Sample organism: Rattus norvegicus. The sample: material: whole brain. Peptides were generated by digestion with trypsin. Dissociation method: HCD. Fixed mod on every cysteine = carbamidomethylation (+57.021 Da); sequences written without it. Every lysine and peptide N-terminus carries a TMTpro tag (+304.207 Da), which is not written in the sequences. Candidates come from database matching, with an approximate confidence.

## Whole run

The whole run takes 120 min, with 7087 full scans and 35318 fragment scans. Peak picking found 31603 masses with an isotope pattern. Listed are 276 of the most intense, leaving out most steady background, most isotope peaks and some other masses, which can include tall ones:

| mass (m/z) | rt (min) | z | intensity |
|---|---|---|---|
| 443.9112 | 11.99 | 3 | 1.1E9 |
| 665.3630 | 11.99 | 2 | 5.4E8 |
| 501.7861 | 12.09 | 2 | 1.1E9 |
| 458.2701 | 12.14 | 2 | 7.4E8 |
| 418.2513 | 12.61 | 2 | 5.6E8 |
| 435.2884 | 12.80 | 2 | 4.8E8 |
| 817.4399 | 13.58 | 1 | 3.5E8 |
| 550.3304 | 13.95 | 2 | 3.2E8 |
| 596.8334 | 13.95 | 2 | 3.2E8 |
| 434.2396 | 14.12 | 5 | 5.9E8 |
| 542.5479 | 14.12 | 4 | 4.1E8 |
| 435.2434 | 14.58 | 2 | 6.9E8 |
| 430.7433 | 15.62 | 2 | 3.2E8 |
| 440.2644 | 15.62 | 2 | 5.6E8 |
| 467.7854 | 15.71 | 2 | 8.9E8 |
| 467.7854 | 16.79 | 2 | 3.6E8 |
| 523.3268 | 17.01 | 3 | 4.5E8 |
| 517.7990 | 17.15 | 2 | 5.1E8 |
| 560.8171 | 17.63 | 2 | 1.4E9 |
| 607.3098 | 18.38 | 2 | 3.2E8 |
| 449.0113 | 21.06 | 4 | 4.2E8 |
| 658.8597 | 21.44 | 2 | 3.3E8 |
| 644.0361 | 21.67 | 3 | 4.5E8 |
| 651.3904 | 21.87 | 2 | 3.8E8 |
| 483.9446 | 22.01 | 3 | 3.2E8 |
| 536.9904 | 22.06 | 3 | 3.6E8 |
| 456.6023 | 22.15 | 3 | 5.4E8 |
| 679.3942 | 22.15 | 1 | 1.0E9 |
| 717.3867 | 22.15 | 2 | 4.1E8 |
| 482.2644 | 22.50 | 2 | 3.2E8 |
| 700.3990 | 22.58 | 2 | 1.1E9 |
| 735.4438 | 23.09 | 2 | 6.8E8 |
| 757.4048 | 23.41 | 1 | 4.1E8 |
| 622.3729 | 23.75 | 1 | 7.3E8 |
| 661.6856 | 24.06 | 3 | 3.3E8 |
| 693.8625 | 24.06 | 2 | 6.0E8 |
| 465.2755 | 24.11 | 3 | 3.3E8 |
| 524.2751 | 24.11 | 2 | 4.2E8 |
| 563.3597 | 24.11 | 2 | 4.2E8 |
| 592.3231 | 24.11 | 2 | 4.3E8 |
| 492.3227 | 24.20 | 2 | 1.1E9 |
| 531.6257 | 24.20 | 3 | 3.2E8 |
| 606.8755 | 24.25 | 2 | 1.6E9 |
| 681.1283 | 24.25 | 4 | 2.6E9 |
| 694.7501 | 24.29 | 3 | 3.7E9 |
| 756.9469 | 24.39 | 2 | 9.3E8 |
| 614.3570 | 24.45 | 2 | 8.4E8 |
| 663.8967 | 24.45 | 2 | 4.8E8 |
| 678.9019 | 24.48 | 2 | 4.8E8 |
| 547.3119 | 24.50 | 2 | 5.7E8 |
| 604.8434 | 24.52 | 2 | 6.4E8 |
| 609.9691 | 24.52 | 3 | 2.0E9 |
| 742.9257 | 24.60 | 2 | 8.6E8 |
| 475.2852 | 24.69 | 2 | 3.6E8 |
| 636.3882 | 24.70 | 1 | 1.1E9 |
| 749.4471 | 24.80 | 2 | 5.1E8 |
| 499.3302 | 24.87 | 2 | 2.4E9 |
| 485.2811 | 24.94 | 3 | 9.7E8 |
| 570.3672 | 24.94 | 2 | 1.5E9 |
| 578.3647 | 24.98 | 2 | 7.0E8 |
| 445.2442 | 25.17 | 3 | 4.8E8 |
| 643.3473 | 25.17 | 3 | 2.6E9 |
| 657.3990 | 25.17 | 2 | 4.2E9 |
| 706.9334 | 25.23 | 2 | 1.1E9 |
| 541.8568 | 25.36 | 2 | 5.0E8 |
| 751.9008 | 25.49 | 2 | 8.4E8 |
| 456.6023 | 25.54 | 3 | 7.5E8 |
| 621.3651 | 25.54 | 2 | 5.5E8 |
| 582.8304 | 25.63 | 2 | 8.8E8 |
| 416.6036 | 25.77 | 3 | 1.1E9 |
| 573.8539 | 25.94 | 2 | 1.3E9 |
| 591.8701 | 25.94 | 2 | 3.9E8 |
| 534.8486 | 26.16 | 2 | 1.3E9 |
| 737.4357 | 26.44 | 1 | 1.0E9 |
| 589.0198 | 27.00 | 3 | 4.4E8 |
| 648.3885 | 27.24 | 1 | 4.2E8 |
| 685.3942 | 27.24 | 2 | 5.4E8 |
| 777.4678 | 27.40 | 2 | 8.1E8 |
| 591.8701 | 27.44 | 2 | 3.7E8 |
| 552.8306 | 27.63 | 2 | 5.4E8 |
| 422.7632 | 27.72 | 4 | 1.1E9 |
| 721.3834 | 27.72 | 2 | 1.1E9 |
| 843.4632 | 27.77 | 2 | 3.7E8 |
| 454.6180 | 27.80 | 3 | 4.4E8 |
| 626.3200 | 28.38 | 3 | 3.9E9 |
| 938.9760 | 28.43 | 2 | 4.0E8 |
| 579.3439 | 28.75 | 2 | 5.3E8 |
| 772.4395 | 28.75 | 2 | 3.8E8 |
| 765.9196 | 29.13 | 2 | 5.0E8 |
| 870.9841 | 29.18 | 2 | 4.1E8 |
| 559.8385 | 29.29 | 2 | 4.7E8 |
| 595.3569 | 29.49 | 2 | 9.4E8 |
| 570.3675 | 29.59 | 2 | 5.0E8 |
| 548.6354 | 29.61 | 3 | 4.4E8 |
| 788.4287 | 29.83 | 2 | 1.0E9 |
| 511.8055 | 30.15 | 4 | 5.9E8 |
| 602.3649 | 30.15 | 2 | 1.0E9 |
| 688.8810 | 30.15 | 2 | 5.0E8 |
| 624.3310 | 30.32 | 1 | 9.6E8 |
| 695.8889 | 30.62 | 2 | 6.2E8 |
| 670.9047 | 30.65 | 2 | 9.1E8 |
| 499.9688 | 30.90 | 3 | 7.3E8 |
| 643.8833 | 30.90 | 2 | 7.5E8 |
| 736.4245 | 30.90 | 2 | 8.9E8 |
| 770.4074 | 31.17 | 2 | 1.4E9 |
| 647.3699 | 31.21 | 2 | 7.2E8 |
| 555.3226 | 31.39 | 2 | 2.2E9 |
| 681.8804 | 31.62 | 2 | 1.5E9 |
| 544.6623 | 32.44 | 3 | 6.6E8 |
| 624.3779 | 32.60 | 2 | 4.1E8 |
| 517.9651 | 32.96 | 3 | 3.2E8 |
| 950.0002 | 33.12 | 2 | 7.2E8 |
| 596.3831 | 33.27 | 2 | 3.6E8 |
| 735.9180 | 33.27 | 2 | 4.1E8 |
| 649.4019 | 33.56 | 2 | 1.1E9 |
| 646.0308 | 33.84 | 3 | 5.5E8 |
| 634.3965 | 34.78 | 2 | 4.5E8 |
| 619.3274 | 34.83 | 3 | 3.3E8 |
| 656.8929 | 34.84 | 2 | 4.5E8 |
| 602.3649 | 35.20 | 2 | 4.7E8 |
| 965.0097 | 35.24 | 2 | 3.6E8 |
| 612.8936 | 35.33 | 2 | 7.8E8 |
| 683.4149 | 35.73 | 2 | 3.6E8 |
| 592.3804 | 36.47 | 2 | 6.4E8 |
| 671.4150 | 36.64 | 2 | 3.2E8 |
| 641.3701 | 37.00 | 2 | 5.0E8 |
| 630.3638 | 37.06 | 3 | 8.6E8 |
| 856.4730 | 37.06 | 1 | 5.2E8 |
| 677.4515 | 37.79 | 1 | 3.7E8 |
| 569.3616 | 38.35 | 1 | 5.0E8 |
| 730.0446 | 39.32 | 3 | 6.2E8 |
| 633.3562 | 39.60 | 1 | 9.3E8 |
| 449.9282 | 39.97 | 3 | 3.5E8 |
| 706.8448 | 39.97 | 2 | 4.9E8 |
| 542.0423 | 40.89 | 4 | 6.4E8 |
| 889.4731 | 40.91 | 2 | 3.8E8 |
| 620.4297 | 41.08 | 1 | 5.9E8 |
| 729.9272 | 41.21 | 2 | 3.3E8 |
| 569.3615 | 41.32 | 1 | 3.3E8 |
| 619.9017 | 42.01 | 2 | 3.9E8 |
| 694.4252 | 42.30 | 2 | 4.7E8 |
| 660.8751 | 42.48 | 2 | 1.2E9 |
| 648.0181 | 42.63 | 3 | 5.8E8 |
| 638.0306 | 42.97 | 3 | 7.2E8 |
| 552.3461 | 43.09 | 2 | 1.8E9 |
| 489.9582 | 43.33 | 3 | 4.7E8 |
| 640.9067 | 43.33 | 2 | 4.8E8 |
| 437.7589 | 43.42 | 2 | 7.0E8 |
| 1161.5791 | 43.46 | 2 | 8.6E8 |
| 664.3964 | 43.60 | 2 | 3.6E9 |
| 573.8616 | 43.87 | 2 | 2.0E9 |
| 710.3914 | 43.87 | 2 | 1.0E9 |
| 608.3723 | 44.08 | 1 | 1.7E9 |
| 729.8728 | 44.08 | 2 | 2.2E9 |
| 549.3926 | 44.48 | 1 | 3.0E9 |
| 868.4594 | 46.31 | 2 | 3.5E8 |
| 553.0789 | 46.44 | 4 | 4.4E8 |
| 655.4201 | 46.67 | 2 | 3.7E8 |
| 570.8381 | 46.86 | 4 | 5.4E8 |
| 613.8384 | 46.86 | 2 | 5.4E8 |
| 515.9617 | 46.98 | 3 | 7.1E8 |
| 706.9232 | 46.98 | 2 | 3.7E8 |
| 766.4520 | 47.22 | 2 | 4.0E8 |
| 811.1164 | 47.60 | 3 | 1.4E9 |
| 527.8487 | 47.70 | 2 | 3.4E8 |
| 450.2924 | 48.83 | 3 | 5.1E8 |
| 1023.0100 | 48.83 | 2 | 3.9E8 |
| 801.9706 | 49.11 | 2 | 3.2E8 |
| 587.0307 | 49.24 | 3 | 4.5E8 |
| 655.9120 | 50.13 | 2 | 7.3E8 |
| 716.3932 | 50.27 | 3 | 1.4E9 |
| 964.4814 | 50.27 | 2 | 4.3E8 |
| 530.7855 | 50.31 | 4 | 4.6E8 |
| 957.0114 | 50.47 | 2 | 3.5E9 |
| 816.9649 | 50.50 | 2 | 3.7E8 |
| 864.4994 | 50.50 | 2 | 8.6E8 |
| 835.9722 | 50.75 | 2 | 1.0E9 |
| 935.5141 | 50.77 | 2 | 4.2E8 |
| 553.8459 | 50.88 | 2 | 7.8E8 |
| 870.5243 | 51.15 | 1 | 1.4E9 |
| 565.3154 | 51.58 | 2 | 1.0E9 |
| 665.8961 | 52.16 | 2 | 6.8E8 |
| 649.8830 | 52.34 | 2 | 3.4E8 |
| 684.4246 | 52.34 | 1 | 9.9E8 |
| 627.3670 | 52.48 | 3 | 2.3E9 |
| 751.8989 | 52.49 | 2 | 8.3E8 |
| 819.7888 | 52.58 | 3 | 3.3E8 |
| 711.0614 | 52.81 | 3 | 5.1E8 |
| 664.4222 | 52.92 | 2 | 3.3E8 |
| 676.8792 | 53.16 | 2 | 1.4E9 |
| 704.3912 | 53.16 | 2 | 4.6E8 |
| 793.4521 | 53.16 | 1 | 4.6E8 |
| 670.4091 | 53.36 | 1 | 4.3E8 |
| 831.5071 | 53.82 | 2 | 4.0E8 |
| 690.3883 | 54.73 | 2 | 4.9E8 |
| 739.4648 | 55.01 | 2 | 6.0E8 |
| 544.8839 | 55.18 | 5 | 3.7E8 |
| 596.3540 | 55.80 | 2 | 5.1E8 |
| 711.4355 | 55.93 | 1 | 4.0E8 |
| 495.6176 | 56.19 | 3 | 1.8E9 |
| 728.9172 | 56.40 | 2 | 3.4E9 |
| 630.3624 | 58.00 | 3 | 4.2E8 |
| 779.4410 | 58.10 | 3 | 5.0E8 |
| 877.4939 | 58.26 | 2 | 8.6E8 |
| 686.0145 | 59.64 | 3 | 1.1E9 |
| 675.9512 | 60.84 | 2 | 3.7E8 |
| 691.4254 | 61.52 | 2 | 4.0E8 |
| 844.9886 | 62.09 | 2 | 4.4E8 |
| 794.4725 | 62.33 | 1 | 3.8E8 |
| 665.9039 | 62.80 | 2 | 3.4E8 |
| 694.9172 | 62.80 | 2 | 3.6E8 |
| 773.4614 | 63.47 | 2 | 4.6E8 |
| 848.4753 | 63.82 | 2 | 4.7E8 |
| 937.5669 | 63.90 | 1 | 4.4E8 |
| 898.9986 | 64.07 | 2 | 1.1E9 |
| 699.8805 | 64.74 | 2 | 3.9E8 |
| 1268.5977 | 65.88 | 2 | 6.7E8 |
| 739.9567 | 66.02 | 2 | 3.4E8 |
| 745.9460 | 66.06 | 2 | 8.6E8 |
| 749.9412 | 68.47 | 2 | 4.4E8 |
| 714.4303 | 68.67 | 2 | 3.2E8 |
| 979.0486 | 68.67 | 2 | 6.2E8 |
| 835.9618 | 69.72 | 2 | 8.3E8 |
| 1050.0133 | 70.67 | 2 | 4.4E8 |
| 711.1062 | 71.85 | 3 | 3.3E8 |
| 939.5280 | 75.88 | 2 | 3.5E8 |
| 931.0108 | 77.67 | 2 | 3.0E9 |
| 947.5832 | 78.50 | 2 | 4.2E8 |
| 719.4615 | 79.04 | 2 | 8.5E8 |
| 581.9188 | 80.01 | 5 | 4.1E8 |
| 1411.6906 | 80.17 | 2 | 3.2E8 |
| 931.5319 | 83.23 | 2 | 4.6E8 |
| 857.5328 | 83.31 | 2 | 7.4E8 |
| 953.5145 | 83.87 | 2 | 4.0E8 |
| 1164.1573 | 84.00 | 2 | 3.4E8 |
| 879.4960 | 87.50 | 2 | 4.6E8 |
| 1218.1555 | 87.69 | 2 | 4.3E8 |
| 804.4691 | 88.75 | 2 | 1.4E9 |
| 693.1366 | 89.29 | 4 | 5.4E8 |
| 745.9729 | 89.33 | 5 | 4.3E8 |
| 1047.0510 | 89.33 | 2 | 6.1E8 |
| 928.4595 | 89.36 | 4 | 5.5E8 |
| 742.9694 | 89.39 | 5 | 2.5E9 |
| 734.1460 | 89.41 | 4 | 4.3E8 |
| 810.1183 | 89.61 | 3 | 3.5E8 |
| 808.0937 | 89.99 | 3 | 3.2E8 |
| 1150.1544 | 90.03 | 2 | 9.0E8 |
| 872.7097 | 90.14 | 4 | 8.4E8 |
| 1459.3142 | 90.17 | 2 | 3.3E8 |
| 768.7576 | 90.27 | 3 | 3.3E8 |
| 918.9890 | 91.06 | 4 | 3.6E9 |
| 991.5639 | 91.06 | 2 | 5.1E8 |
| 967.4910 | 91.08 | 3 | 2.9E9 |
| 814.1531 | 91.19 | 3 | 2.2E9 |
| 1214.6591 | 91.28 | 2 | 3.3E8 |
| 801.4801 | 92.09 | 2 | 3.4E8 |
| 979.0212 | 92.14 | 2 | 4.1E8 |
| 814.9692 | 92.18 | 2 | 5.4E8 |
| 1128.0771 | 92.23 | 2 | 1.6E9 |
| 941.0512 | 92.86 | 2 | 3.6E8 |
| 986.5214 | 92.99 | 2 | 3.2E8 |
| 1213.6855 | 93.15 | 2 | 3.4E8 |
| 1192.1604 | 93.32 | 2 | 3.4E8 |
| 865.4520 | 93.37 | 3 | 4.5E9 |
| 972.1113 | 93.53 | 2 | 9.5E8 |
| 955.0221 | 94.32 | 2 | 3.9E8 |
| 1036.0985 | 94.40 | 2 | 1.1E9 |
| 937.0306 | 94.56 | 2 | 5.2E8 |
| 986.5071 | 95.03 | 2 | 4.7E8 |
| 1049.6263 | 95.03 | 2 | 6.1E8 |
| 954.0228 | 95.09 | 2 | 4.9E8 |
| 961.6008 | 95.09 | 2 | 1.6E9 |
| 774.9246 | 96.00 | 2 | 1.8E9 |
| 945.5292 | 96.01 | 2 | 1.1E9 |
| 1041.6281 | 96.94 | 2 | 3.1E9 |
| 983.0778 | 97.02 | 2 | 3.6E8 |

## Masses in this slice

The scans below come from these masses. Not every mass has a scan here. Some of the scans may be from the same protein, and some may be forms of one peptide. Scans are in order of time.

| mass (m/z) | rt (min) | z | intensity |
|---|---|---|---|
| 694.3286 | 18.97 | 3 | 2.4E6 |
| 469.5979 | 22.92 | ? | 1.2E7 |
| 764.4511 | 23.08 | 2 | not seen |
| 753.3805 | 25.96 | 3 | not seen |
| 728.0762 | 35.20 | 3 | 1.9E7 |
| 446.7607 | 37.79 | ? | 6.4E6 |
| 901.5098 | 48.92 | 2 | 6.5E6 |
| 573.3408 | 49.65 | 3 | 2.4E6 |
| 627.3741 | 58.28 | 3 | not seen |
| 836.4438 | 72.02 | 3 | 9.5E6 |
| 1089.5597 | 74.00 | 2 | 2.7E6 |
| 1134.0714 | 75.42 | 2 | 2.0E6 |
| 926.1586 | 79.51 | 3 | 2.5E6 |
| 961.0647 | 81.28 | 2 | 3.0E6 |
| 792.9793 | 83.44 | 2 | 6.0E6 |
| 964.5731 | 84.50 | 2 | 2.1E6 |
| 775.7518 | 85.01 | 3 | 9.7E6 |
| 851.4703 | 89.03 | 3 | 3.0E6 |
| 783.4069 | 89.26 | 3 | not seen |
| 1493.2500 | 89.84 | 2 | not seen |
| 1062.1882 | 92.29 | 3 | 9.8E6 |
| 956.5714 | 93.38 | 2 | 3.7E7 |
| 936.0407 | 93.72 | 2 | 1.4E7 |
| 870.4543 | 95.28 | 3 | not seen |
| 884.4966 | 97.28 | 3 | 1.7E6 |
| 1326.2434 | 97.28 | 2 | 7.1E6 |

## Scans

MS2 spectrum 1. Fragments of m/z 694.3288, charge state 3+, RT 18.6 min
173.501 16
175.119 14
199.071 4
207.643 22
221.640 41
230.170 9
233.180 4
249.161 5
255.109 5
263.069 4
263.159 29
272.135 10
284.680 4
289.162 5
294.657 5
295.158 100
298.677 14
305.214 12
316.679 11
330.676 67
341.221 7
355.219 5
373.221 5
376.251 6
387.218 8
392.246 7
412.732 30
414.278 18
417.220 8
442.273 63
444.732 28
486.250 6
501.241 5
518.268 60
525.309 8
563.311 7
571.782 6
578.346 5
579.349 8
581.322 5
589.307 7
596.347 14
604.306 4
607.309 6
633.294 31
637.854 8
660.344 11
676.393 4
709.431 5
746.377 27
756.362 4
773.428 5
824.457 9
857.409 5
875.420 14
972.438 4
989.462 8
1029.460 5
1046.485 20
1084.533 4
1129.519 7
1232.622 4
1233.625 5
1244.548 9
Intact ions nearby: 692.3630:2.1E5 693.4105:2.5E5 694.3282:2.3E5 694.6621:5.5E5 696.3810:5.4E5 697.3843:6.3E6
Candidates, best first:
1. HM[+15.9949]ALDM[+15.9949]GNEIDTQNR | 99%
Protein: Isoform 2 of Synaptosomal-associated protein 25 (Snap25, P60881-2) (or a close relative)
Annotation:
mz,ion
175.12,y1
221.64,b1 2+
263.07,int DM[+15.9949]
272.14,y2-NH3
289.16,y2
295.16,b2 2+
305.21,whole tag
330.68,b3 2+
387.22,b4 2+
414.28,a1
417.22,y3
442.27,b1
444.73,b5 2+
501.24,y4-NH3
518.27,y4
525.31,b2-CH4SO
589.31,b2
596.35,b3-CH4SO
633.29,y5
660.34,b3
709.43,b4-CH4SO
746.38,y6
773.43,b4
824.46,b5-CH4SO
857.41,y7-H2O
875.42,y7
972.44,y8-NH3
989.46,y8
1029.46,y9-NH3
1046.49,y9
1129.52,y10-CH4SO
1244.55,y11-CH4SO

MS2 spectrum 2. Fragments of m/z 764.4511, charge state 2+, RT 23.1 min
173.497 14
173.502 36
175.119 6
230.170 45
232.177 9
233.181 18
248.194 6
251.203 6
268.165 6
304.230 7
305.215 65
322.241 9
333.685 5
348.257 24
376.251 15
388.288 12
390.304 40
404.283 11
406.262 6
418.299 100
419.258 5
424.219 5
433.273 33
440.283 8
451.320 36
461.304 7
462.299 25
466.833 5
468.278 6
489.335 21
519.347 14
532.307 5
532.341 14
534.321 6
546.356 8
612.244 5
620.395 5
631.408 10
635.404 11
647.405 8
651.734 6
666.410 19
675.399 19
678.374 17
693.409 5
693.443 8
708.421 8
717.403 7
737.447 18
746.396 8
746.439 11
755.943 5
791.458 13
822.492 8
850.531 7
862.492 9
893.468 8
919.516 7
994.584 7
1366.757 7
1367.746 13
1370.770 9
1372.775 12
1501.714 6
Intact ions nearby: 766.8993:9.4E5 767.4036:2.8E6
Candidates, best first:
1. QTGSIAGGTK | 99%
Protein: TBC1 domain family member 9B (Tbc1d9b, F1LRL4)
Annotation:
mz,ion
305.22,whole tag
433.27,b1
451.32,y1
534.32,b2
666.41,y4
678.37,b4
737.45,y5
755.94,p-NH3 2+
791.46,b5
850.53,y6
862.49,b6
919.52,b7
994.58,y8

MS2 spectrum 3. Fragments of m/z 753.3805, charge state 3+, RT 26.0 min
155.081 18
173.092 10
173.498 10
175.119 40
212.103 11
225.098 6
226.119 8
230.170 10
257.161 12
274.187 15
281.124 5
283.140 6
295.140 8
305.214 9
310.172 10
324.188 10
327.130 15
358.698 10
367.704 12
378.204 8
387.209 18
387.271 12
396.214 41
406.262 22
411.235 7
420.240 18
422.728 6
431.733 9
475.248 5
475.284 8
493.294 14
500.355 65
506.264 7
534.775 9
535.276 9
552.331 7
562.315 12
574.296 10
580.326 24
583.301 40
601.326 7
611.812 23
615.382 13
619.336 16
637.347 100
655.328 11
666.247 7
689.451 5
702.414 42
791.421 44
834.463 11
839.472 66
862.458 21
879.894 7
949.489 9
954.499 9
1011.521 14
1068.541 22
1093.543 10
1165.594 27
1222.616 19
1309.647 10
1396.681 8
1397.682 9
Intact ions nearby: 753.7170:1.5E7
Candidates, best first:
1. TSSGPGASSGPGGDHSDLIVR | 99%
Protein: Elongation factor 1-delta (Eef1d, A0A8I6GJH3)
Annotation:
mz,ion
155.08,int GP
175.12,y1
212.10,int GPG
225.10,int HS
226.12,int PGA
257.16,y2-NH3
274.19,y2
283.14,int GPGA
305.21,whole tag
327.13,int PGGD
387.27,y3
406.26,b1
411.24,y7-H2O 2+
420.24,y7 2+
475.28,b2-H2O
493.29,b2
500.36,y4
506.26,y9 2+
534.78,y10 2+
535.28,y10 2+ isotope
552.33,a3
562.32,b3-H2O
574.30,y11-H2O 2+
580.33,b3
583.30,y11 2+
611.81,y12 2+
615.38,y5
619.34,b4-H2O
637.35,b4
655.33,y13 2+
702.41,y6
791.42,b6
834.46,a7
839.47,y7
862.46,b7
879.89,b17 2+
949.49,b8
954.50,y8
1011.52,y9
1068.54,y10
1093.54,b10
1165.59,y11
1222.62,y12
1309.65,y13
1396.68,y14
1397.68,y14 isotope

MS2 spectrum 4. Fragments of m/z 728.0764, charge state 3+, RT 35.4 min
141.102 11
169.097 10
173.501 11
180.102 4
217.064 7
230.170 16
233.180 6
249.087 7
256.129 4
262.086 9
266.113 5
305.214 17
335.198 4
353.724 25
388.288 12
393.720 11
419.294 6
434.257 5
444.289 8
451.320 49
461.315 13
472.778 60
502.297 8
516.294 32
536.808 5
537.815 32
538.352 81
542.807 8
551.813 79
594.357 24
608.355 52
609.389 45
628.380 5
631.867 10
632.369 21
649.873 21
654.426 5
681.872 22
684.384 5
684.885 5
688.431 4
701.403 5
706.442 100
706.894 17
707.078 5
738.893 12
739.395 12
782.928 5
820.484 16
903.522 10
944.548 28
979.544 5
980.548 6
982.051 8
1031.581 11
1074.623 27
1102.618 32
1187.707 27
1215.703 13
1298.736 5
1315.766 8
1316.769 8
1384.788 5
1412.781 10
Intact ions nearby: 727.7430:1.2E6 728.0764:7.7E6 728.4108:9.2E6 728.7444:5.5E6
Candidates, best first:
1. RPISADSAIM[+15.9949]NPASK | 99%
Protein: Clathrin heavy chain 1 (Cltc, P11442)
Annotation:
mz,ion
141.10,int PA-CO
169.10,int PA
256.13,int PAS
262.09,int M[+15.9949]N
305.21,whole tag
353.72,y4 2+
451.32,y1
461.32,b1
472.78,b6 2+
516.29,b7 2+
538.35,y2
542.81,b8-H2O 2+
551.81,b8 2+
608.36,b9 2+
609.39,y3
654.43,b3-NH3
681.87,b10 2+
688.43,y4-H2O
706.44,y4
738.89,b11 2+
739.40,b11 2+ isotope
820.48,y5
903.52,y6-CH4SO
944.55,b6
1031.58,b7
1074.62,a8
1102.62,b8
1187.71,a9
1215.70,b9
1298.74,b10-CH4SO
1412.78,b11-CH4SO

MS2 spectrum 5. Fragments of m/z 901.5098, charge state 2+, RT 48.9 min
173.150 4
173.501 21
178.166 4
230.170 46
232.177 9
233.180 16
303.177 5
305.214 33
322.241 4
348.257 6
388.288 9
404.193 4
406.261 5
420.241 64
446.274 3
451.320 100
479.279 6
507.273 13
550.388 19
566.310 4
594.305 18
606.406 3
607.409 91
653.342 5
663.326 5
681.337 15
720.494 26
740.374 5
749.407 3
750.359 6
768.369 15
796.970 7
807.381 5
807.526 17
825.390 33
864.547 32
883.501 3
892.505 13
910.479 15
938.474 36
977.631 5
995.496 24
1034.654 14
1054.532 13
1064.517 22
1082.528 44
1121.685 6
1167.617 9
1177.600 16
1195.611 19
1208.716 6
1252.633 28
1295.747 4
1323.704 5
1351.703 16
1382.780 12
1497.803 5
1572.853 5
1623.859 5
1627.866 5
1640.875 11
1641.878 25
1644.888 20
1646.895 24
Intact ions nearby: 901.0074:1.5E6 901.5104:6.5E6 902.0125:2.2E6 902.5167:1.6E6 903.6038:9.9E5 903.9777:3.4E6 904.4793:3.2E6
Candidates, best first:
1. DSSSSGLGSIGVK | 99%
Protein: Splicing factor, arginine/serine-rich 19 (Scaf1, Q63624)
Annotation:
mz,ion
305.21,whole tag
420.24,b1
451.32,y1
479.28,a2
507.27,b2
550.39,y2
566.31,a3
594.31,b3
607.41,y3
653.34,a4
663.33,b4-H2O
681.34,b4
720.49,y4
740.37,a5
750.36,b5-H2O
768.37,b5
807.38,b6-H2O
807.53,y5
825.39,b6
864.55,y6
892.51,p-H2O 2+
910.48,a7
938.47,b7
977.63,y7
995.50,b8
1034.65,y8
1054.53,a9
1064.52,b9-H2O
1082.53,b9
1121.69,y9
1167.62,a10
1177.60,b10-H2O
1195.61,b10
1208.72,y10
1252.63,b11
1295.75,y11
1323.70,a12
1351.70,b12
1382.78,y12

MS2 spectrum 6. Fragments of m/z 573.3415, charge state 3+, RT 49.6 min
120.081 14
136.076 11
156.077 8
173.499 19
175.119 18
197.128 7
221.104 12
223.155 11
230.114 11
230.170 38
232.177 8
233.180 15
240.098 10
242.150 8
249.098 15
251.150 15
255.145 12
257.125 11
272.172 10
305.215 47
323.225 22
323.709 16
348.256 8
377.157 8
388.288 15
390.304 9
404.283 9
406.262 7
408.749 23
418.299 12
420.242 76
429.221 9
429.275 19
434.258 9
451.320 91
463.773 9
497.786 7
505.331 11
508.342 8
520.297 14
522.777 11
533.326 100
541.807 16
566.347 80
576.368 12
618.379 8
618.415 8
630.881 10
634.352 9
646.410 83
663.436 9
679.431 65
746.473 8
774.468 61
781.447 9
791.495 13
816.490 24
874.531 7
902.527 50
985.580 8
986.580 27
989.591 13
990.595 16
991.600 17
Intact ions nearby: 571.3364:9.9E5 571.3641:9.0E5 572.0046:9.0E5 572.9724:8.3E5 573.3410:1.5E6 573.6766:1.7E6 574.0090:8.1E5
Candidates, best first:
1. DILQQHLDK | 99%
Protein: Retinoblastoma-like protein 2 (Rbl2, O55081)
Annotation:
mz,ion
223.16,int HL-CO
242.15,int LQ
251.15,int HL
257.13,int QQ
305.22,whole tag
408.75,y4 2+
420.24,b1
451.32,y1
463.77,y5-H2O 2+
505.33,a2
520.30,b6 2+
533.33,b2
566.35,y2
618.42,a3
634.35,b8 2+
646.41,b3
679.43,y3
746.47,a4
774.47,b4
816.49,y4
874.53,a5
902.53,b5

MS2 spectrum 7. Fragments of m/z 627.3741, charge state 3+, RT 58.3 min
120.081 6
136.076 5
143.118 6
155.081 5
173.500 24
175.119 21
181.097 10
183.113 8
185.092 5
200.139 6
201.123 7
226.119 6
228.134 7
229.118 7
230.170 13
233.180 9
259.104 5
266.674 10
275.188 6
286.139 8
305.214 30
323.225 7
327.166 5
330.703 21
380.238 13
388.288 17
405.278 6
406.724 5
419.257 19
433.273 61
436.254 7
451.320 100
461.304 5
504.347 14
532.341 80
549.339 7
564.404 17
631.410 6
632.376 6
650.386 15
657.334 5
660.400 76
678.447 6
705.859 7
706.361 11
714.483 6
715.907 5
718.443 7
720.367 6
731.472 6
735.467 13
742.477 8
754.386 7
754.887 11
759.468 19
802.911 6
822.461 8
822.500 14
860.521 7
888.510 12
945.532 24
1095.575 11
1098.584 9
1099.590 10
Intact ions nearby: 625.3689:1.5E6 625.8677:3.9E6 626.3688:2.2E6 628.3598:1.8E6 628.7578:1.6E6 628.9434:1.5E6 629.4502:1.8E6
Candidates, best first:
1. QVQVEGLSGNIK | 99%
Protein: Glutamate receptor 2 (Gria2, P19491)
Annotation:
mz,ion
183.11,int LS-H2O
200.14,int VQ-CO
201.12,int LS
228.13,int VQ
229.12,int VE
259.10,int SGN
286.14,int VEG
305.21,whole tag
405.28,a1
433.27,b1
451.32,y1
504.35,a2
532.34,b2
564.40,y2
660.40,b3
678.45,y3
715.91,y11-NH3 2+
718.44,y4-NH3
731.47,a4
735.47,y4
759.47,b4
822.50,y5
860.52,a5
888.51,b5
945.53,b6

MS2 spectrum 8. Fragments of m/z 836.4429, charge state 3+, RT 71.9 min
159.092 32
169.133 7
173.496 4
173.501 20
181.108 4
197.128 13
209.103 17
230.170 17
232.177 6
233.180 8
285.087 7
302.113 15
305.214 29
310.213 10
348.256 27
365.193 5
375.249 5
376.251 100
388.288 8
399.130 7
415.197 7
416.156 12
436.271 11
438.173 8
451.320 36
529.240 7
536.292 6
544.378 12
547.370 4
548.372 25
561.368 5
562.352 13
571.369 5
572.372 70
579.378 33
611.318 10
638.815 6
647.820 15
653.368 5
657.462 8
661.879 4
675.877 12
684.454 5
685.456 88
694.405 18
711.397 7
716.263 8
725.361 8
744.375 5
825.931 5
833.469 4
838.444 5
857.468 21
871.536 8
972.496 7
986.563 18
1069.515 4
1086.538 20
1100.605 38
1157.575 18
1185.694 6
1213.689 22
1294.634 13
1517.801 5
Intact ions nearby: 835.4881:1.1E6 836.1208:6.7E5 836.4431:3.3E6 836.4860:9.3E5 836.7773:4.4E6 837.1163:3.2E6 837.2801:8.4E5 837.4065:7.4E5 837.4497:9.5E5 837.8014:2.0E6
Candidates, best first:
1. APVIWDNIHANDYDQK | 99%
Protein: Protein O-GlcNAcase (Oga, Q8VIJ5)
Annotation:
mz,ion
159.09,immonium W
169.13,int PV-CO
181.11,int HA-CO
197.13,int PV
209.10,int HA
302.11,int WD
305.21,whole tag
310.21,int PVI
348.26,a1
365.19,int NIH
376.25,b1
415.20,int IWD
416.16,int WDN
438.17,int HAND
451.32,y1
529.24,int IWDN
544.38,a3
561.37,y2-H2O
562.35,y2-NH3
572.37,b3
579.38,y2
611.32,int PVIWD
638.82,y8-H2O 2+
647.82,y8 2+
657.46,a4
675.88,b9 2+
685.46,b4
694.41,y3
711.40,b10 2+
725.36,int PVIWDN
825.93,b12 2+
857.47,y4
871.54,b5
972.50,y5
986.56,b6
1069.52,y6-NH3
1086.54,y6
1100.61,b7
1157.58,y7
1185.69,a8
1213.69,b8
1294.63,y8

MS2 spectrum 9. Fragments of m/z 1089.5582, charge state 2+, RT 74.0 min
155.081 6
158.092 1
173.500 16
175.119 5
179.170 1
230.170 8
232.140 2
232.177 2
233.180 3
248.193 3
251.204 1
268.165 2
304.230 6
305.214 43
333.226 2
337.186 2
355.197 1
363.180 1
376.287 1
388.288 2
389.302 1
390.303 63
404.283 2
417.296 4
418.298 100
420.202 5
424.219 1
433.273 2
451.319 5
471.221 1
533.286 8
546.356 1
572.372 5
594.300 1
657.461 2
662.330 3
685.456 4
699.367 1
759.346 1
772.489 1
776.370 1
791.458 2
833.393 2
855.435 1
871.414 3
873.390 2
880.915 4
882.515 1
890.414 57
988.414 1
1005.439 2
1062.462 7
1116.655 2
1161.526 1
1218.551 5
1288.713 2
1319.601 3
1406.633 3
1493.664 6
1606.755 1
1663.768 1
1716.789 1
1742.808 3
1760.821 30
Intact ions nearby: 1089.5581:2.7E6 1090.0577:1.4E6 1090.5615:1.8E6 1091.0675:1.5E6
Candidates, best first:
1. IPGISSTGVGDGGNELGMGR | 99%
Protein: D-glutamate cyclase, mitochondrial (Dglucy, D4A9W3)
Annotation:
mz,ion
155.08,int PG
158.09,y1-NH3
175.12,y1
232.14,y2
268.17,int PGI
305.21,whole tag
355.20,int PGIS
363.18,y3
390.30,a1
418.30,b1
420.20,y4
533.29,y5
572.37,b3
657.46,a4
662.33,y6
685.46,b4
759.35,y7-NH3
772.49,b5
776.37,y7
833.39,y8
873.39,y9-NH3
880.92,y19 2+
890.41,y9
988.41,y10-NH3
1005.44,y10
1062.46,y11
1116.66,b9
1161.53,y12
1218.55,y13
1288.71,b11
1319.60,y14
1406.63,y15
1493.66,y16
1606.76,y17
1663.77,y18
1742.81,y19-H2O
1760.82,y19

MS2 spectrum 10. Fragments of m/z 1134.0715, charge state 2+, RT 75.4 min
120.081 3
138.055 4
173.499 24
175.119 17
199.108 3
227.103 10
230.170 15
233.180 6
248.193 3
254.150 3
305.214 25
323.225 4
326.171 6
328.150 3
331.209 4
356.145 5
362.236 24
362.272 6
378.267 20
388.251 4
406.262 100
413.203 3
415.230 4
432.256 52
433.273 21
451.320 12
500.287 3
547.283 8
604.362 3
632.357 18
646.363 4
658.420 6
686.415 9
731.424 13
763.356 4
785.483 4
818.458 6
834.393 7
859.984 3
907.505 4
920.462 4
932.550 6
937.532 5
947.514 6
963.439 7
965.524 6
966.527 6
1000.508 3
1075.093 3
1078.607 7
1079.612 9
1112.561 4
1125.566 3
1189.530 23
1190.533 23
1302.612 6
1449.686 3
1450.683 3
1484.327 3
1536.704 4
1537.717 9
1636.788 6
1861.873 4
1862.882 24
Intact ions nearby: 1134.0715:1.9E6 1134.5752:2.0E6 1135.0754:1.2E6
Candidates, best first:
1. TPEVSFLPEEASEDTGVR | 99%
Protein: Splicing factor, arginine/serine-rich 19 (Scaf1, Q63624)
Annotation:
mz,ion
120.08,immonium F
175.12,y1
199.11,int PE-CO
227.10,int PE
305.21,whole tag
326.17,int PEV
331.21,y3
356.15,int PEE
378.27,a1
406.26,b1
413.20,int PEVS
415.23,y4-NH3
432.26,y4
547.28,y5
604.36,a3
632.36,b3
731.42,b4
763.36,y7
818.46,b5
834.39,y8
937.53,a6
947.51,b6-H2O
963.44,y9
965.52,b6
966.53,b6 isotope
1078.61,b7
1079.61,b7 isotope
1125.57,p-NH3 2+
1189.53,y11
1190.53,y11 isotope
1302.61,y12
1449.69,y13
1450.68,y13 isotope
1536.70,y14
1861.87,y17

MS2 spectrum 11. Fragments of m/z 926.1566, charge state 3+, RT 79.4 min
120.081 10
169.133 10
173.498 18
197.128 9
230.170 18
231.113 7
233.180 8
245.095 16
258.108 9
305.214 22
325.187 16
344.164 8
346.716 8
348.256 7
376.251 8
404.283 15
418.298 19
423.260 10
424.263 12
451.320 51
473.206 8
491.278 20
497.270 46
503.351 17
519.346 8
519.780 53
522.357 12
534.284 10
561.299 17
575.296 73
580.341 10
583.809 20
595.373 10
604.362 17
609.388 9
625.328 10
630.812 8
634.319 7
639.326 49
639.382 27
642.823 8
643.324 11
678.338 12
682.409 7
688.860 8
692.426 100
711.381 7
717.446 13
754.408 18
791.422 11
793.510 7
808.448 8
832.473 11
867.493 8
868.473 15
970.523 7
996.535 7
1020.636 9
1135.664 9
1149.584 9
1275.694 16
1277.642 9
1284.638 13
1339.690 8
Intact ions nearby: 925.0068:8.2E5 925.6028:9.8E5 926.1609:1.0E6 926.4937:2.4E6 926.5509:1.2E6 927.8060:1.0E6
Candidates, best first:
1. ITYGETGGNSPVQEFTVPGSK | 90%
Protein: Fibronectin (Fn1, P04937)
Annotation:
mz,ion
120.08,immonium F
305.21,whole tag
325.19,int PVQ
346.72,y4 2+
418.30,b1
451.32,y1
519.35,b2
595.37,y3
682.41,b3
692.43,y4
868.47,b5
1284.64,b10

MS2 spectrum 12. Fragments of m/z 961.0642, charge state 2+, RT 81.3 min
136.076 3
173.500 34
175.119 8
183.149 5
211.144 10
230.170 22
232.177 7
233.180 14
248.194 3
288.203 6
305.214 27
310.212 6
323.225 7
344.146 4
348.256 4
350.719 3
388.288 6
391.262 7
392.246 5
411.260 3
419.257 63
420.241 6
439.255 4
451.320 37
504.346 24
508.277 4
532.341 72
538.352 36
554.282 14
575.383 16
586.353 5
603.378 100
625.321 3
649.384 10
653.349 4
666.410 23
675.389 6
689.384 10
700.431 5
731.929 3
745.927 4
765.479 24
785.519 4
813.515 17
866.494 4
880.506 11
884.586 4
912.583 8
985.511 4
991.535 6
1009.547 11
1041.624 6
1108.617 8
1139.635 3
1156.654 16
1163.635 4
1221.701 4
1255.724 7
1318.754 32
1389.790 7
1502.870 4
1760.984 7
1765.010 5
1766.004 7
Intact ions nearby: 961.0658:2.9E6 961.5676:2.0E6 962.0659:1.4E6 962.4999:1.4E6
Candidates, best first:
1. NLAPLVEDVQSK | 99%
Protein: Apolipoprotein A-IV (Apoa4, P02651)
Annotation:
mz,ion
183.15,int PL-CO
211.14,int PL
305.21,whole tag
310.21,int PLV
344.15,int VED
391.26,a1
419.26,b1
439.26,int PLVE
451.32,y1
504.35,a2
532.34,b2
538.35,y2
554.28,int PLVED
575.38,a3
586.35,b3-NH3
603.38,b3
649.38,y3-NH3
653.35,int PLVEDV
666.41,y3
700.43,b4
765.48,y4
785.52,a5
813.52,b5
880.51,y5
884.59,a6
912.58,b6
991.54,y6-H2O
1009.55,y6
1041.62,b7
1108.62,y7
1139.64,b8-NH3
1156.65,b8
1221.70,y8
1255.72,b9
1318.75,y9
1389.79,y10
1502.87,y11

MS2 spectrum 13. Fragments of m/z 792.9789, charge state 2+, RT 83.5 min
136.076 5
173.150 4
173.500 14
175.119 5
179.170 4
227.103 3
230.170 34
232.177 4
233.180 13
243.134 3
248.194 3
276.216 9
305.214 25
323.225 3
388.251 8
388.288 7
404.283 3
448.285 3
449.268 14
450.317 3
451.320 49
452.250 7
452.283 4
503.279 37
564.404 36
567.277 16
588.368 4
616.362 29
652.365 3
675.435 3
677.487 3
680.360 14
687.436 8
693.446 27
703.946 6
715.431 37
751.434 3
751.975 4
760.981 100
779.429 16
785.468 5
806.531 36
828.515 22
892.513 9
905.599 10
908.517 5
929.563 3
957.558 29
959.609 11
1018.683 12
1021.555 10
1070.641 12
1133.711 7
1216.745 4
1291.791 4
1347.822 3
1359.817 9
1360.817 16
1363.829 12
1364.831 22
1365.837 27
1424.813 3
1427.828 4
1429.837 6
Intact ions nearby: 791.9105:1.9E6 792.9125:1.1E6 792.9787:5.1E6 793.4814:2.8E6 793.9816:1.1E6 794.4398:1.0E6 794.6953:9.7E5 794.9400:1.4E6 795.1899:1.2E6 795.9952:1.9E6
Candidates, best first:
1. M[+15.9949]DLVLELK | 99%
Protein: Inositol 1,4,5-trisphosphate-gated calcium channel ITPR1 (Itpr1, P29994)
Annotation:
mz,ion
305.21,whole tag
451.32,y1
452.25,b1
503.28,b2-CH4SO
564.40,y2
567.28,b2
616.36,b3-CH4SO
652.37,a3
675.44,y3-H2O
680.36,b3
693.45,y3
715.43,b4-CH4SO
751.43,a4
760.98,p-CH4SO 2+
779.43,b4
806.53,y4
828.52,b5-CH4SO
892.51,b5
905.60,y5
957.56,b6-CH4SO
1018.68,y6
1021.56,b6
1070.64,b7-CH4SO
1133.71,y7

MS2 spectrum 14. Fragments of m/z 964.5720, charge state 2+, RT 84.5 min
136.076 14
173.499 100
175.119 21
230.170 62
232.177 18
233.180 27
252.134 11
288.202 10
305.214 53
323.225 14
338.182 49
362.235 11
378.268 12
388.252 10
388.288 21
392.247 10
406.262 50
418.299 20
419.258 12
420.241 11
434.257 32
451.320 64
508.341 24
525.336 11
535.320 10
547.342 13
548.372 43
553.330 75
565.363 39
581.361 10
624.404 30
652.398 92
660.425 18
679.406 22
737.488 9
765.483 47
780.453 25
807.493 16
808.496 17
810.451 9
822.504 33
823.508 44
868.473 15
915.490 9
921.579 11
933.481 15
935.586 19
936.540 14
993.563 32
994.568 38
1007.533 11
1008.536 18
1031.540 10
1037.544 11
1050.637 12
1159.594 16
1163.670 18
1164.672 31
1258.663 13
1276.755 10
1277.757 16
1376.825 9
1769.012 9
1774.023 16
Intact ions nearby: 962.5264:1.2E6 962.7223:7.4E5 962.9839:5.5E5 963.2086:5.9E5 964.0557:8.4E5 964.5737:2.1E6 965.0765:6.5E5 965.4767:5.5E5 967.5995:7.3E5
Candidates, best first:
1. TFVIGIGGVTNGGK | 99%
Protein: Nicotinamide riboside kinase 1 (Nmrk1, Q6AY91)
Annotation:
mz,ion
305.21,whole tag
378.27,a1
406.26,b1
451.32,y1
508.34,y2
525.34,a2
535.32,b2-H2O
553.33,b2
565.36,y3
624.40,a3
652.40,b3
679.41,y4
737.49,a4
765.48,b4
780.45,y5
822.50,b5
935.59,b6
936.54,y7
993.56,y8
994.57,y8 isotope
1163.67,y10
1276.76,y11

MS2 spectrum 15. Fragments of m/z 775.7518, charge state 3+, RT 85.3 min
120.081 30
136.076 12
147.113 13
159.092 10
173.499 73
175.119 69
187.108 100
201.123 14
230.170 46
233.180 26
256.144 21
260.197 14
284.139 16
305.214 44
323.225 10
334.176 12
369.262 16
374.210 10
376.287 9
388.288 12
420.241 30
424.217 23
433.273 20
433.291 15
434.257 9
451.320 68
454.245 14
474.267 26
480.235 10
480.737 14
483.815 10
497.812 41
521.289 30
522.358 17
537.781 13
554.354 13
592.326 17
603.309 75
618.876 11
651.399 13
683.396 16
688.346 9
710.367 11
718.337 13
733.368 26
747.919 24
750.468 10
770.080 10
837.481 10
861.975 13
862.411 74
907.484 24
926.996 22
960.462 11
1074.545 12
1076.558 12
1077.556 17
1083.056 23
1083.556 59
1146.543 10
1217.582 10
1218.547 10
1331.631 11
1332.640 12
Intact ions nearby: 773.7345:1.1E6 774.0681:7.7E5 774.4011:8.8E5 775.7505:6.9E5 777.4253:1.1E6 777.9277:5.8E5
Candidates, best first:
1. KQELEEELDEAVER | 99%
Protein: Neuroendocrine convertase 2 (Pcsk2, P28841)
Annotation:
mz,ion
175.12,y1
305.21,whole tag
369.26,b1 2+
433.29,b2 2+
474.27,y4
480.74,y8 2+
497.81,b3 2+
554.35,b4 2+
603.31,y5
618.88,b5 2+
683.40,b6 2+
718.34,y6
747.92,b7 2+
770.08,p-NH3 3+
861.98,b9 2+
960.46,y8
1218.55,y10
1331.63,y11
1332.64,y11 isotope
Likely also present: ESAPFAVIGSNTVVEAK, charge 3, m/z 776.44; its peaks: y1 451.32, b2 521.29, y2 522.36, b3 592.33, y3 651.40, y4 750.47, b6 907.48

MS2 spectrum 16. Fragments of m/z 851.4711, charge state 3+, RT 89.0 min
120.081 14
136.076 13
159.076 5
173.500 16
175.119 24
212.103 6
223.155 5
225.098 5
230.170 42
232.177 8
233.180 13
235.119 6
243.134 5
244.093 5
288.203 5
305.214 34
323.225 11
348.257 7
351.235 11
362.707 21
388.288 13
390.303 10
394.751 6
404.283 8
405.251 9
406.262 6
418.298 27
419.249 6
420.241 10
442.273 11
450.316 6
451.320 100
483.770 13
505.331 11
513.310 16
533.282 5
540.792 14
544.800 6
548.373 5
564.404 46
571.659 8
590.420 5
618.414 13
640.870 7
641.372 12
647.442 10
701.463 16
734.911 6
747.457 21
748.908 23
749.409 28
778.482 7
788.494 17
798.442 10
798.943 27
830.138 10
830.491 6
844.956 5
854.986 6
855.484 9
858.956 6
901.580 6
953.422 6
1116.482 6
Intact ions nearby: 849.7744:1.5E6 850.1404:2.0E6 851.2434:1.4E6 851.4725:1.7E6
Candidates, best first:
1. ISIEM[+15.9949]NGTLEDQLSHLK | 99%
Protein: Alpha-actinin-4 (Actn4, Q9QXQ0)
Annotation:
mz,ion
305.21,whole tag
351.24,y3 2+
390.30,a1
394.75,y4 2+
418.30,b1
451.32,y1
505.33,b2
564.40,y2
590.42,a3
618.41,b3
701.46,y3
747.46,b4
788.49,y4
830.14,p-CH4SO 3+
830.49,b5-CH4SO
901.58,y5

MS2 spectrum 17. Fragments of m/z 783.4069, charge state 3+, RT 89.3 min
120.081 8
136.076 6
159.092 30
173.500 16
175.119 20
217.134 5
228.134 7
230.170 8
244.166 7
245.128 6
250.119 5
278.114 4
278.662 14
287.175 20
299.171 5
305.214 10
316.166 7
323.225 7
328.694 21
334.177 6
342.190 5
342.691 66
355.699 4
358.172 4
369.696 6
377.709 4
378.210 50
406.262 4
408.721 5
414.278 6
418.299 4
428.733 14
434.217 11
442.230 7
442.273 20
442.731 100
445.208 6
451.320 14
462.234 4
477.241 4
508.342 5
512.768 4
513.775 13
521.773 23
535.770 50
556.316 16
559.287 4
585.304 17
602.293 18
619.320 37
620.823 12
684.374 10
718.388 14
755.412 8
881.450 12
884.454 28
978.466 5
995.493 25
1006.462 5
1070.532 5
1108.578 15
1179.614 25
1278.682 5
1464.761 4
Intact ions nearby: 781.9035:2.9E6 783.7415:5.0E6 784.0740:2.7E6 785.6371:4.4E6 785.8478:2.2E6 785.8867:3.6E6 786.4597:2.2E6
Candidates, best first:
1. HNQAEWVALNYVPFAER | 99%
Protein: RCG59435, isoform CRA_b (Mon2, A6HQN6)
Annotation:
mz,ion
120.08,immonium F
136.08,immonium Y
159.09,immonium W
175.12,y1
217.13,int PF-CO
228.13,int LN
245.13,int PF
250.12,int NY-CO
278.11,int NY
278.66,b2 2+
299.17,int ALN
305.21,whole tag
316.17,int PFA
334.18,b3-NH3 2+
342.69,b3 2+
358.17,y3-NH3
369.70,b4-NH3 2+
378.21,b4 2+
414.28,a1
434.22,b5-NH3 2+
442.27,b1
442.73,b5 2+
445.21,int PFAE
462.23,int ALNY
535.77,b6 2+
556.32,b2
585.30,b7 2+
602.29,y5-NH3
619.32,y5
620.82,b8 2+
684.37,b3
718.39,y6
755.41,b4
881.45,y7
884.45,b5
978.47,y8-NH3
995.49,y8
1070.53,b6
1108.58,y9
1179.61,y10
1278.68,y11
1464.76,y12

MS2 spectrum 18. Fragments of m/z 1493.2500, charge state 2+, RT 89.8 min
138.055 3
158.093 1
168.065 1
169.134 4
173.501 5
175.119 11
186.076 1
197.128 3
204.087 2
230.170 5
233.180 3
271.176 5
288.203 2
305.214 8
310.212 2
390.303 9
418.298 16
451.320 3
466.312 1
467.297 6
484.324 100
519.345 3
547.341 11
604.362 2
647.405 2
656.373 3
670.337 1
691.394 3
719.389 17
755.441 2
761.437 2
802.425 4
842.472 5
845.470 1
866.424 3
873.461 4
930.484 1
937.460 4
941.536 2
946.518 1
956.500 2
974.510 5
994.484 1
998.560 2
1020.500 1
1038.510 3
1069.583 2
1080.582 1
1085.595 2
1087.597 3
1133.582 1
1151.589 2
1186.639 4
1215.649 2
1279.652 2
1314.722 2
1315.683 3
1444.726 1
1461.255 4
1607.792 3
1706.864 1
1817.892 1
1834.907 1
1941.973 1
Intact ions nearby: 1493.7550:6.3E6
Candidates, best first:
1. LEGDM[+15.9949]ATIQVYEETSGVSVGDPVLR | 99%
Protein: V-type proton ATPase catalytic subunit A (Atp6v1a, A0A1W2Q641)
Annotation:
mz,ion
158.09,y1-NH3
169.13,int PV-CO
175.12,y1
197.13,int PV
271.18,y2-NH3
288.20,y2
305.21,whole tag
310.21,int PVL
390.30,a1
418.30,b1
466.31,y4-H2O
467.30,y4-NH3
484.32,y4
519.35,a2
547.34,b2
604.36,b3
656.37,y6
691.39,a4
719.39,b4
755.44,y7
802.43,b5-CH4SO
842.47,y8
866.42,b5
873.46,b6-CH4SO
937.46,b6
941.54,y9
974.51,y18 2+
998.56,y10
1020.50,b7-H2O
1038.51,b7
1085.60,y11
1087.60,b8-CH4SO
1133.58,b8-H2O
1151.59,b8
1186.64,y12
1215.65,b9-CH4SO
1279.65,b9
1314.72,b10-CH4SO
1315.68,y13
1444.73,y14
1461.26,p-CH4SO 2+
1607.79,y15
1706.86,y16
1817.89,y17-NH3
1834.91,y17

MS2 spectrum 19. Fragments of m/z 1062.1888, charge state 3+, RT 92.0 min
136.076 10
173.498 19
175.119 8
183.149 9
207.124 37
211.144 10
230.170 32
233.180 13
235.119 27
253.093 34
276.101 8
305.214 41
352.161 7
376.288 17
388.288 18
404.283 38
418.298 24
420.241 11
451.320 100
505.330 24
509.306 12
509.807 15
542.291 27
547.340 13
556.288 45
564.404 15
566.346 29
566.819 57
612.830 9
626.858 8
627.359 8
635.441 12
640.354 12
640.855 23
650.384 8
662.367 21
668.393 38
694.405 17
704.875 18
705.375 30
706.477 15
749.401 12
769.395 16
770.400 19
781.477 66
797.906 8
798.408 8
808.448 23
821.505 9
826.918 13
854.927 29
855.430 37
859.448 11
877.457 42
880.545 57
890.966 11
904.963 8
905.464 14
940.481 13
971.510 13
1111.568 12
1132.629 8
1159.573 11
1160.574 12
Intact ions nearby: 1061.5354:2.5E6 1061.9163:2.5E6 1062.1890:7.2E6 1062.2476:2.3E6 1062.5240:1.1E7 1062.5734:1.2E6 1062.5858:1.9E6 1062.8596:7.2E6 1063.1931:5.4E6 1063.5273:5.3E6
Candidates, best first:
1. VTYLVHDFEEGGGVAM[+15.9949]GMYNQDK | 95%
Protein: Isocitrate dehydrogenase [NADP] cytoplasmic (Idh1, P41562)
Annotation:
mz,ion
136.08,immonium Y
253.09,int HD
276.10,int AM[+15.9949]G
305.21,whole tag
352.16,int VHD
376.29,a1
404.28,b1
451.32,y1
505.33,b2
509.31,b6 2+
566.35,y2
566.82,b7 2+
640.35,b8 2+
650.38,b3-H2O
668.39,b3
694.41,y3
704.88,b9 2+
705.38,b9 2+ isotope
769.40,b10 2+
781.48,b4
797.91,b11 2+
798.41,b11 2+ isotope
808.45,y4
854.93,b13 2+
855.43,b13 2+ isotope
880.55,b5
971.51,y5
1132.63,b7
1159.57,y7
1160.57,y7 isotope
Likely also present: IEDSQPHIPLIDDTDLEEDAALK, charge 3, m/z 1062.56; its peaks: b2 547.34, y2 564.40, y3 635.44, b3 662.37, y4 706.48, b4 749.40, y5 821.51, b5 877.46, b7 1111.57

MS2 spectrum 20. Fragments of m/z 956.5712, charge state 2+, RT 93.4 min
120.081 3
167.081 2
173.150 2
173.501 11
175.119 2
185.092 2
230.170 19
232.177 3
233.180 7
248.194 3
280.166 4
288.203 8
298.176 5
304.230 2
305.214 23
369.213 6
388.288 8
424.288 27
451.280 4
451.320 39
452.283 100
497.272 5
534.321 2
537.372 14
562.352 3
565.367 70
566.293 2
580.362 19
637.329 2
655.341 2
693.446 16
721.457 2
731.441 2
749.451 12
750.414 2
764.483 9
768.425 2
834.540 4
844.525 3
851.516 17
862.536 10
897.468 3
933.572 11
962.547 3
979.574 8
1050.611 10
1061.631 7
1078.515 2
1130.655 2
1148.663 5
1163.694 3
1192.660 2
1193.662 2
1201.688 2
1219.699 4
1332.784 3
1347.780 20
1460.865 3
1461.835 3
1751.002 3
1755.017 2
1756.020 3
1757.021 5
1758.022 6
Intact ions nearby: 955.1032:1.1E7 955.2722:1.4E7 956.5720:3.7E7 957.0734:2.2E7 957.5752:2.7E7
Candidates, best first:
1. FLPSLAQSALEK | 99%
Protein: von Willebrand factor A domain-containing protein 8 (Vwa8, A0A0G2K3W1)
Annotation:
mz,ion
120.08,immonium F
167.08,int PS-H2O
185.09,int PS
280.17,int LPS-H2O
298.18,int LPS
305.21,whole tag
369.21,int PSLA
424.29,a1
451.32,y1
452.28,b1
497.27,int PSLAQ
537.37,a2
562.35,y2-H2O
565.37,b2
580.36,y2
693.45,y3
721.46,a4
731.44,b4-H2O
749.45,b4
764.48,y4
834.54,a5
844.53,b5-H2O
851.52,y5
862.54,b5
933.57,b6
962.55,y6-NH3
979.57,y6
1050.61,y7
1061.63,b7
1130.66,b8-H2O
1148.66,b8
1163.69,y8
1201.69,b9-H2O
1219.70,b9
1332.78,b10
1347.78,y10
1460.87,y11
1461.84,b11

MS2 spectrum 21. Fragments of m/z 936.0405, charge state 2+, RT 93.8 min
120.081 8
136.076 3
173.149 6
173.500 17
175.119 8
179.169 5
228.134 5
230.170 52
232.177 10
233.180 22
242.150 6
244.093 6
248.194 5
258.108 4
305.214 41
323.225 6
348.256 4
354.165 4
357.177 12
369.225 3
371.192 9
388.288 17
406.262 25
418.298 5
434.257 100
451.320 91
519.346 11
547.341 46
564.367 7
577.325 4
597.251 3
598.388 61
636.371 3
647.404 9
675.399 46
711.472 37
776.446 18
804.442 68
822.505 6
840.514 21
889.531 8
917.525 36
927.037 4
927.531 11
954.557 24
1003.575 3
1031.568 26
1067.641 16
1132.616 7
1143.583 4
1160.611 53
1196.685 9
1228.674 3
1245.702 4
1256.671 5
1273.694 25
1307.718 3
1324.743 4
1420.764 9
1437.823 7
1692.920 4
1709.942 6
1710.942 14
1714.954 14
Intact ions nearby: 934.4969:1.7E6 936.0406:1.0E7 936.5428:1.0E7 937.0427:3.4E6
Candidates, best first:
1. ELQELNELFK | 99%
Protein: Zinc finger CCCH domain-containing protein 15 (Zc3h15, Q6U6G5)
Annotation:
mz,ion
120.08,immonium F
228.13,int LN
242.15,int LQ
244.09,int NE
258.11,int QE
305.21,whole tag
357.18,int ELN
371.19,int LQE
406.26,a1
434.26,b1
451.32,y1
519.35,a2
547.34,b2
598.39,y2
647.40,a3
675.40,b3
711.47,y3
776.45,a4
804.44,b4
822.51,y4-H2O
840.51,y4
889.53,a5
917.53,b5
927.04,p-H2O 2+
927.53,p-NH3 2+
954.56,y5
1003.58,a6
1031.57,b6
1067.64,y6
1132.62,a7
1143.58,b7-NH3
1160.61,b7
1196.69,y7
1245.70,a8
1256.67,b8-NH3
1273.69,b8
1307.72,y8-NH3
1324.74,y8
1420.76,b9
1437.82,y9

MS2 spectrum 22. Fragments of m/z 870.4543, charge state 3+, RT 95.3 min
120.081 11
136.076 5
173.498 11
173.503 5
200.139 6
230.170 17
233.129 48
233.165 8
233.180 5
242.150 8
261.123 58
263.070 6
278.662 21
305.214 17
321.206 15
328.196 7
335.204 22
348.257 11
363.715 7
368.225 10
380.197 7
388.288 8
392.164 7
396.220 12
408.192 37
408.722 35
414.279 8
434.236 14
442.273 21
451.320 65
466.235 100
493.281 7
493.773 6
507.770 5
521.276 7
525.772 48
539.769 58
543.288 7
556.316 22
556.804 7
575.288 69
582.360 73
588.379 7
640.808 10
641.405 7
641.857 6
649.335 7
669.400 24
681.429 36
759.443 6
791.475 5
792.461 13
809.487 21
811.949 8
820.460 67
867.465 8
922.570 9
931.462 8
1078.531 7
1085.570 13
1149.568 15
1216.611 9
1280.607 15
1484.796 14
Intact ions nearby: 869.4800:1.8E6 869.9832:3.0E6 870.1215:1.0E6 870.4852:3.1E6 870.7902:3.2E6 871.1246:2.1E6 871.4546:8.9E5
Candidates, best first:
1. HNIM[+15.9949]DFAMPYFIQVMK | 99%
Protein: Clathrin heavy chain 1 (Cltc, P11442)
Annotation:
mz,ion
120.08,immonium F
136.08,immonium Y
233.13,int PY-CO
242.15,int IQ
261.12,int PY
263.07,int M[+15.9949]D
278.66,b2 2+
305.21,whole tag
335.20,b3 2+
392.16,int MPY
408.19,int PYF
408.72,b4 2+
414.28,a1
442.27,b1
451.32,y1
466.24,b5 2+
521.28,int PYFI
539.77,b6 2+
556.32,b2
575.29,b7 2+
582.36,y2
640.81,b8 2+
641.41,a3
649.34,int PYFIQ
669.40,b3
681.43,y3
791.48,y4-H2O
792.46,y4-NH3
809.49,y4
867.47,b5-CH4SO
922.57,y5
931.46,b5
1078.53,b6
1085.57,b7-CH4SO
1149.57,b7
1216.61,b8-CH4SO
1280.61,b8

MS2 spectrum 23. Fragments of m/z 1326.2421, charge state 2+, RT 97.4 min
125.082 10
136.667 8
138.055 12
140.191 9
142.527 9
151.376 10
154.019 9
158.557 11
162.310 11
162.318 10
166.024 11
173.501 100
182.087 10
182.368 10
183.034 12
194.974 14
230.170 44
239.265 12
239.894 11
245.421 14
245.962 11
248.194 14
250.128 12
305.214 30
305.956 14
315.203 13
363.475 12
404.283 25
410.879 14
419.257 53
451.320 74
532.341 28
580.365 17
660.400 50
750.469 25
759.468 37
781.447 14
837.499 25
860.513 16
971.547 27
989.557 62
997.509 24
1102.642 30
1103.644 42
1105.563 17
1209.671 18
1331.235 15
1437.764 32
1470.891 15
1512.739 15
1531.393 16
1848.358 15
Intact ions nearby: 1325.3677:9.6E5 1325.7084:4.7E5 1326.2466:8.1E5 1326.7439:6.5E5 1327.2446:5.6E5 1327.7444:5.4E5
Candidates, best first:
1. NLQVTELLPMEIESGLEK | 99%
Protein: Complex I assembly factor TIMMDC1, mitochondrial (Timmdc1, Q6AY94)
Annotation:
mz,ion
305.21,whole tag
419.26,b1
451.32,y1
532.34,b2
580.37,y2
660.40,b3
750.47,y4
759.47,b4
837.50,y5
860.51,b5
971.55,b6-H2O
989.56,b6
1102.64,b7

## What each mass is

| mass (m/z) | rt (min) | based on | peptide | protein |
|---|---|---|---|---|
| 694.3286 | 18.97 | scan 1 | HM[+15.9949]ALDM[+15.9949]GNEIDTQNR | Snap25 (or a close relative) |
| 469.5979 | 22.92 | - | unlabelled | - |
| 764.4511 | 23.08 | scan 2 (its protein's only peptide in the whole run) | QTGSIAGGTK | Tbc1d9b (rests on one peptide) |
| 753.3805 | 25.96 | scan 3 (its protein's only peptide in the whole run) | TSSGPGASSGPGGDHSDLIVR | Eef1d (rests on one peptide) |
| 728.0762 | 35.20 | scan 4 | RPISADSAIM[+15.9949]NPASK | Cltc |
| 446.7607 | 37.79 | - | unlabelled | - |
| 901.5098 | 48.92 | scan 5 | DSSSSGLGSIGVK | Scaf1 |
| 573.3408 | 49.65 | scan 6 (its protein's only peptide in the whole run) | DILQQHLDK | Rbl2 (rests on one peptide) |
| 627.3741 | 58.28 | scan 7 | QVQVEGLSGNIK | Gria2 |
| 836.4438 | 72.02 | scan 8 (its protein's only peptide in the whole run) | APVIWDNIHANDYDQK | Oga (rests on one peptide) |
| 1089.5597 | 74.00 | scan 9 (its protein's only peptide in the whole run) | IPGISSTGVGDGGNELGMGR | Dglucy (rests on one peptide) |
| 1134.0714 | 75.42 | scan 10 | TPEVSFLPEEASEDTGVR | Scaf1 |
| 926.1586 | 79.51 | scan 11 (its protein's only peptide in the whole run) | ITYGETGGNSPVQEFTVPGSK | Fn1 (rests on one peptide) |
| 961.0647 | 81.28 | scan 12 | NLAPLVEDVQSK | Apoa4 |
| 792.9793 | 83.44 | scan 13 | M[+15.9949]DLVLELK | Itpr1 |
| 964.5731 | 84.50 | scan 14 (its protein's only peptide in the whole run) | TFVIGIGGVTNGGK | Nmrk1 (rests on one peptide) |
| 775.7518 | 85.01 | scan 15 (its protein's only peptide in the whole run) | KQELEEELDEAVER | Pcsk2 (rests on one peptide) |
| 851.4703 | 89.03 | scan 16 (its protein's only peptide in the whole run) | ISIEM[+15.9949]NGTLEDQLSHLK | Actn4 (rests on one peptide) |
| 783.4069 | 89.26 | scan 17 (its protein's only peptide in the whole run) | HNQAEWVALNYVPFAER | Mon2 (rests on one peptide) |
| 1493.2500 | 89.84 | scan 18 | LEGDM[+15.9949]ATIQVYEETSGVSVGDPVLR | Atp6v1a |
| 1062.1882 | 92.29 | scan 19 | VTYLVHDFEEGGGVAM[+15.9949]GMYNQDK | Idh1 |
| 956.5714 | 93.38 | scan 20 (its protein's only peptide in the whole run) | FLPSLAQSALEK | Vwa8 (rests on one peptide) |
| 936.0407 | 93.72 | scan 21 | ELQELNELFK | Zc3h15 |
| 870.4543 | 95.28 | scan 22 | HNIM[+15.9949]DFAMPYFIQVMK | Cltc |
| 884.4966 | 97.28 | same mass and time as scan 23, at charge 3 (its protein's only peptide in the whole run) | NLQVTELLPMEIESGLEK | Timmdc1 (rests on one peptide) |
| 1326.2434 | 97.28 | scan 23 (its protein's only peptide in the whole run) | NLQVTELLPMEIESGLEK | Timmdc1 (rests on one peptide) |

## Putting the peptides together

- Scans 4 and 22: 2 peptides of Clathrin heavy chain 1 (Cltc, P11442). These scans cover residues 64-78 and 1589-1604 of its 1675 residues.
- Scans 5 and 10: 2 peptides of Splicing factor, arginine/serine-rich 19 (Scaf1, Q63624). These scans cover residues 802-814 and 950-967 of its 1258 residues.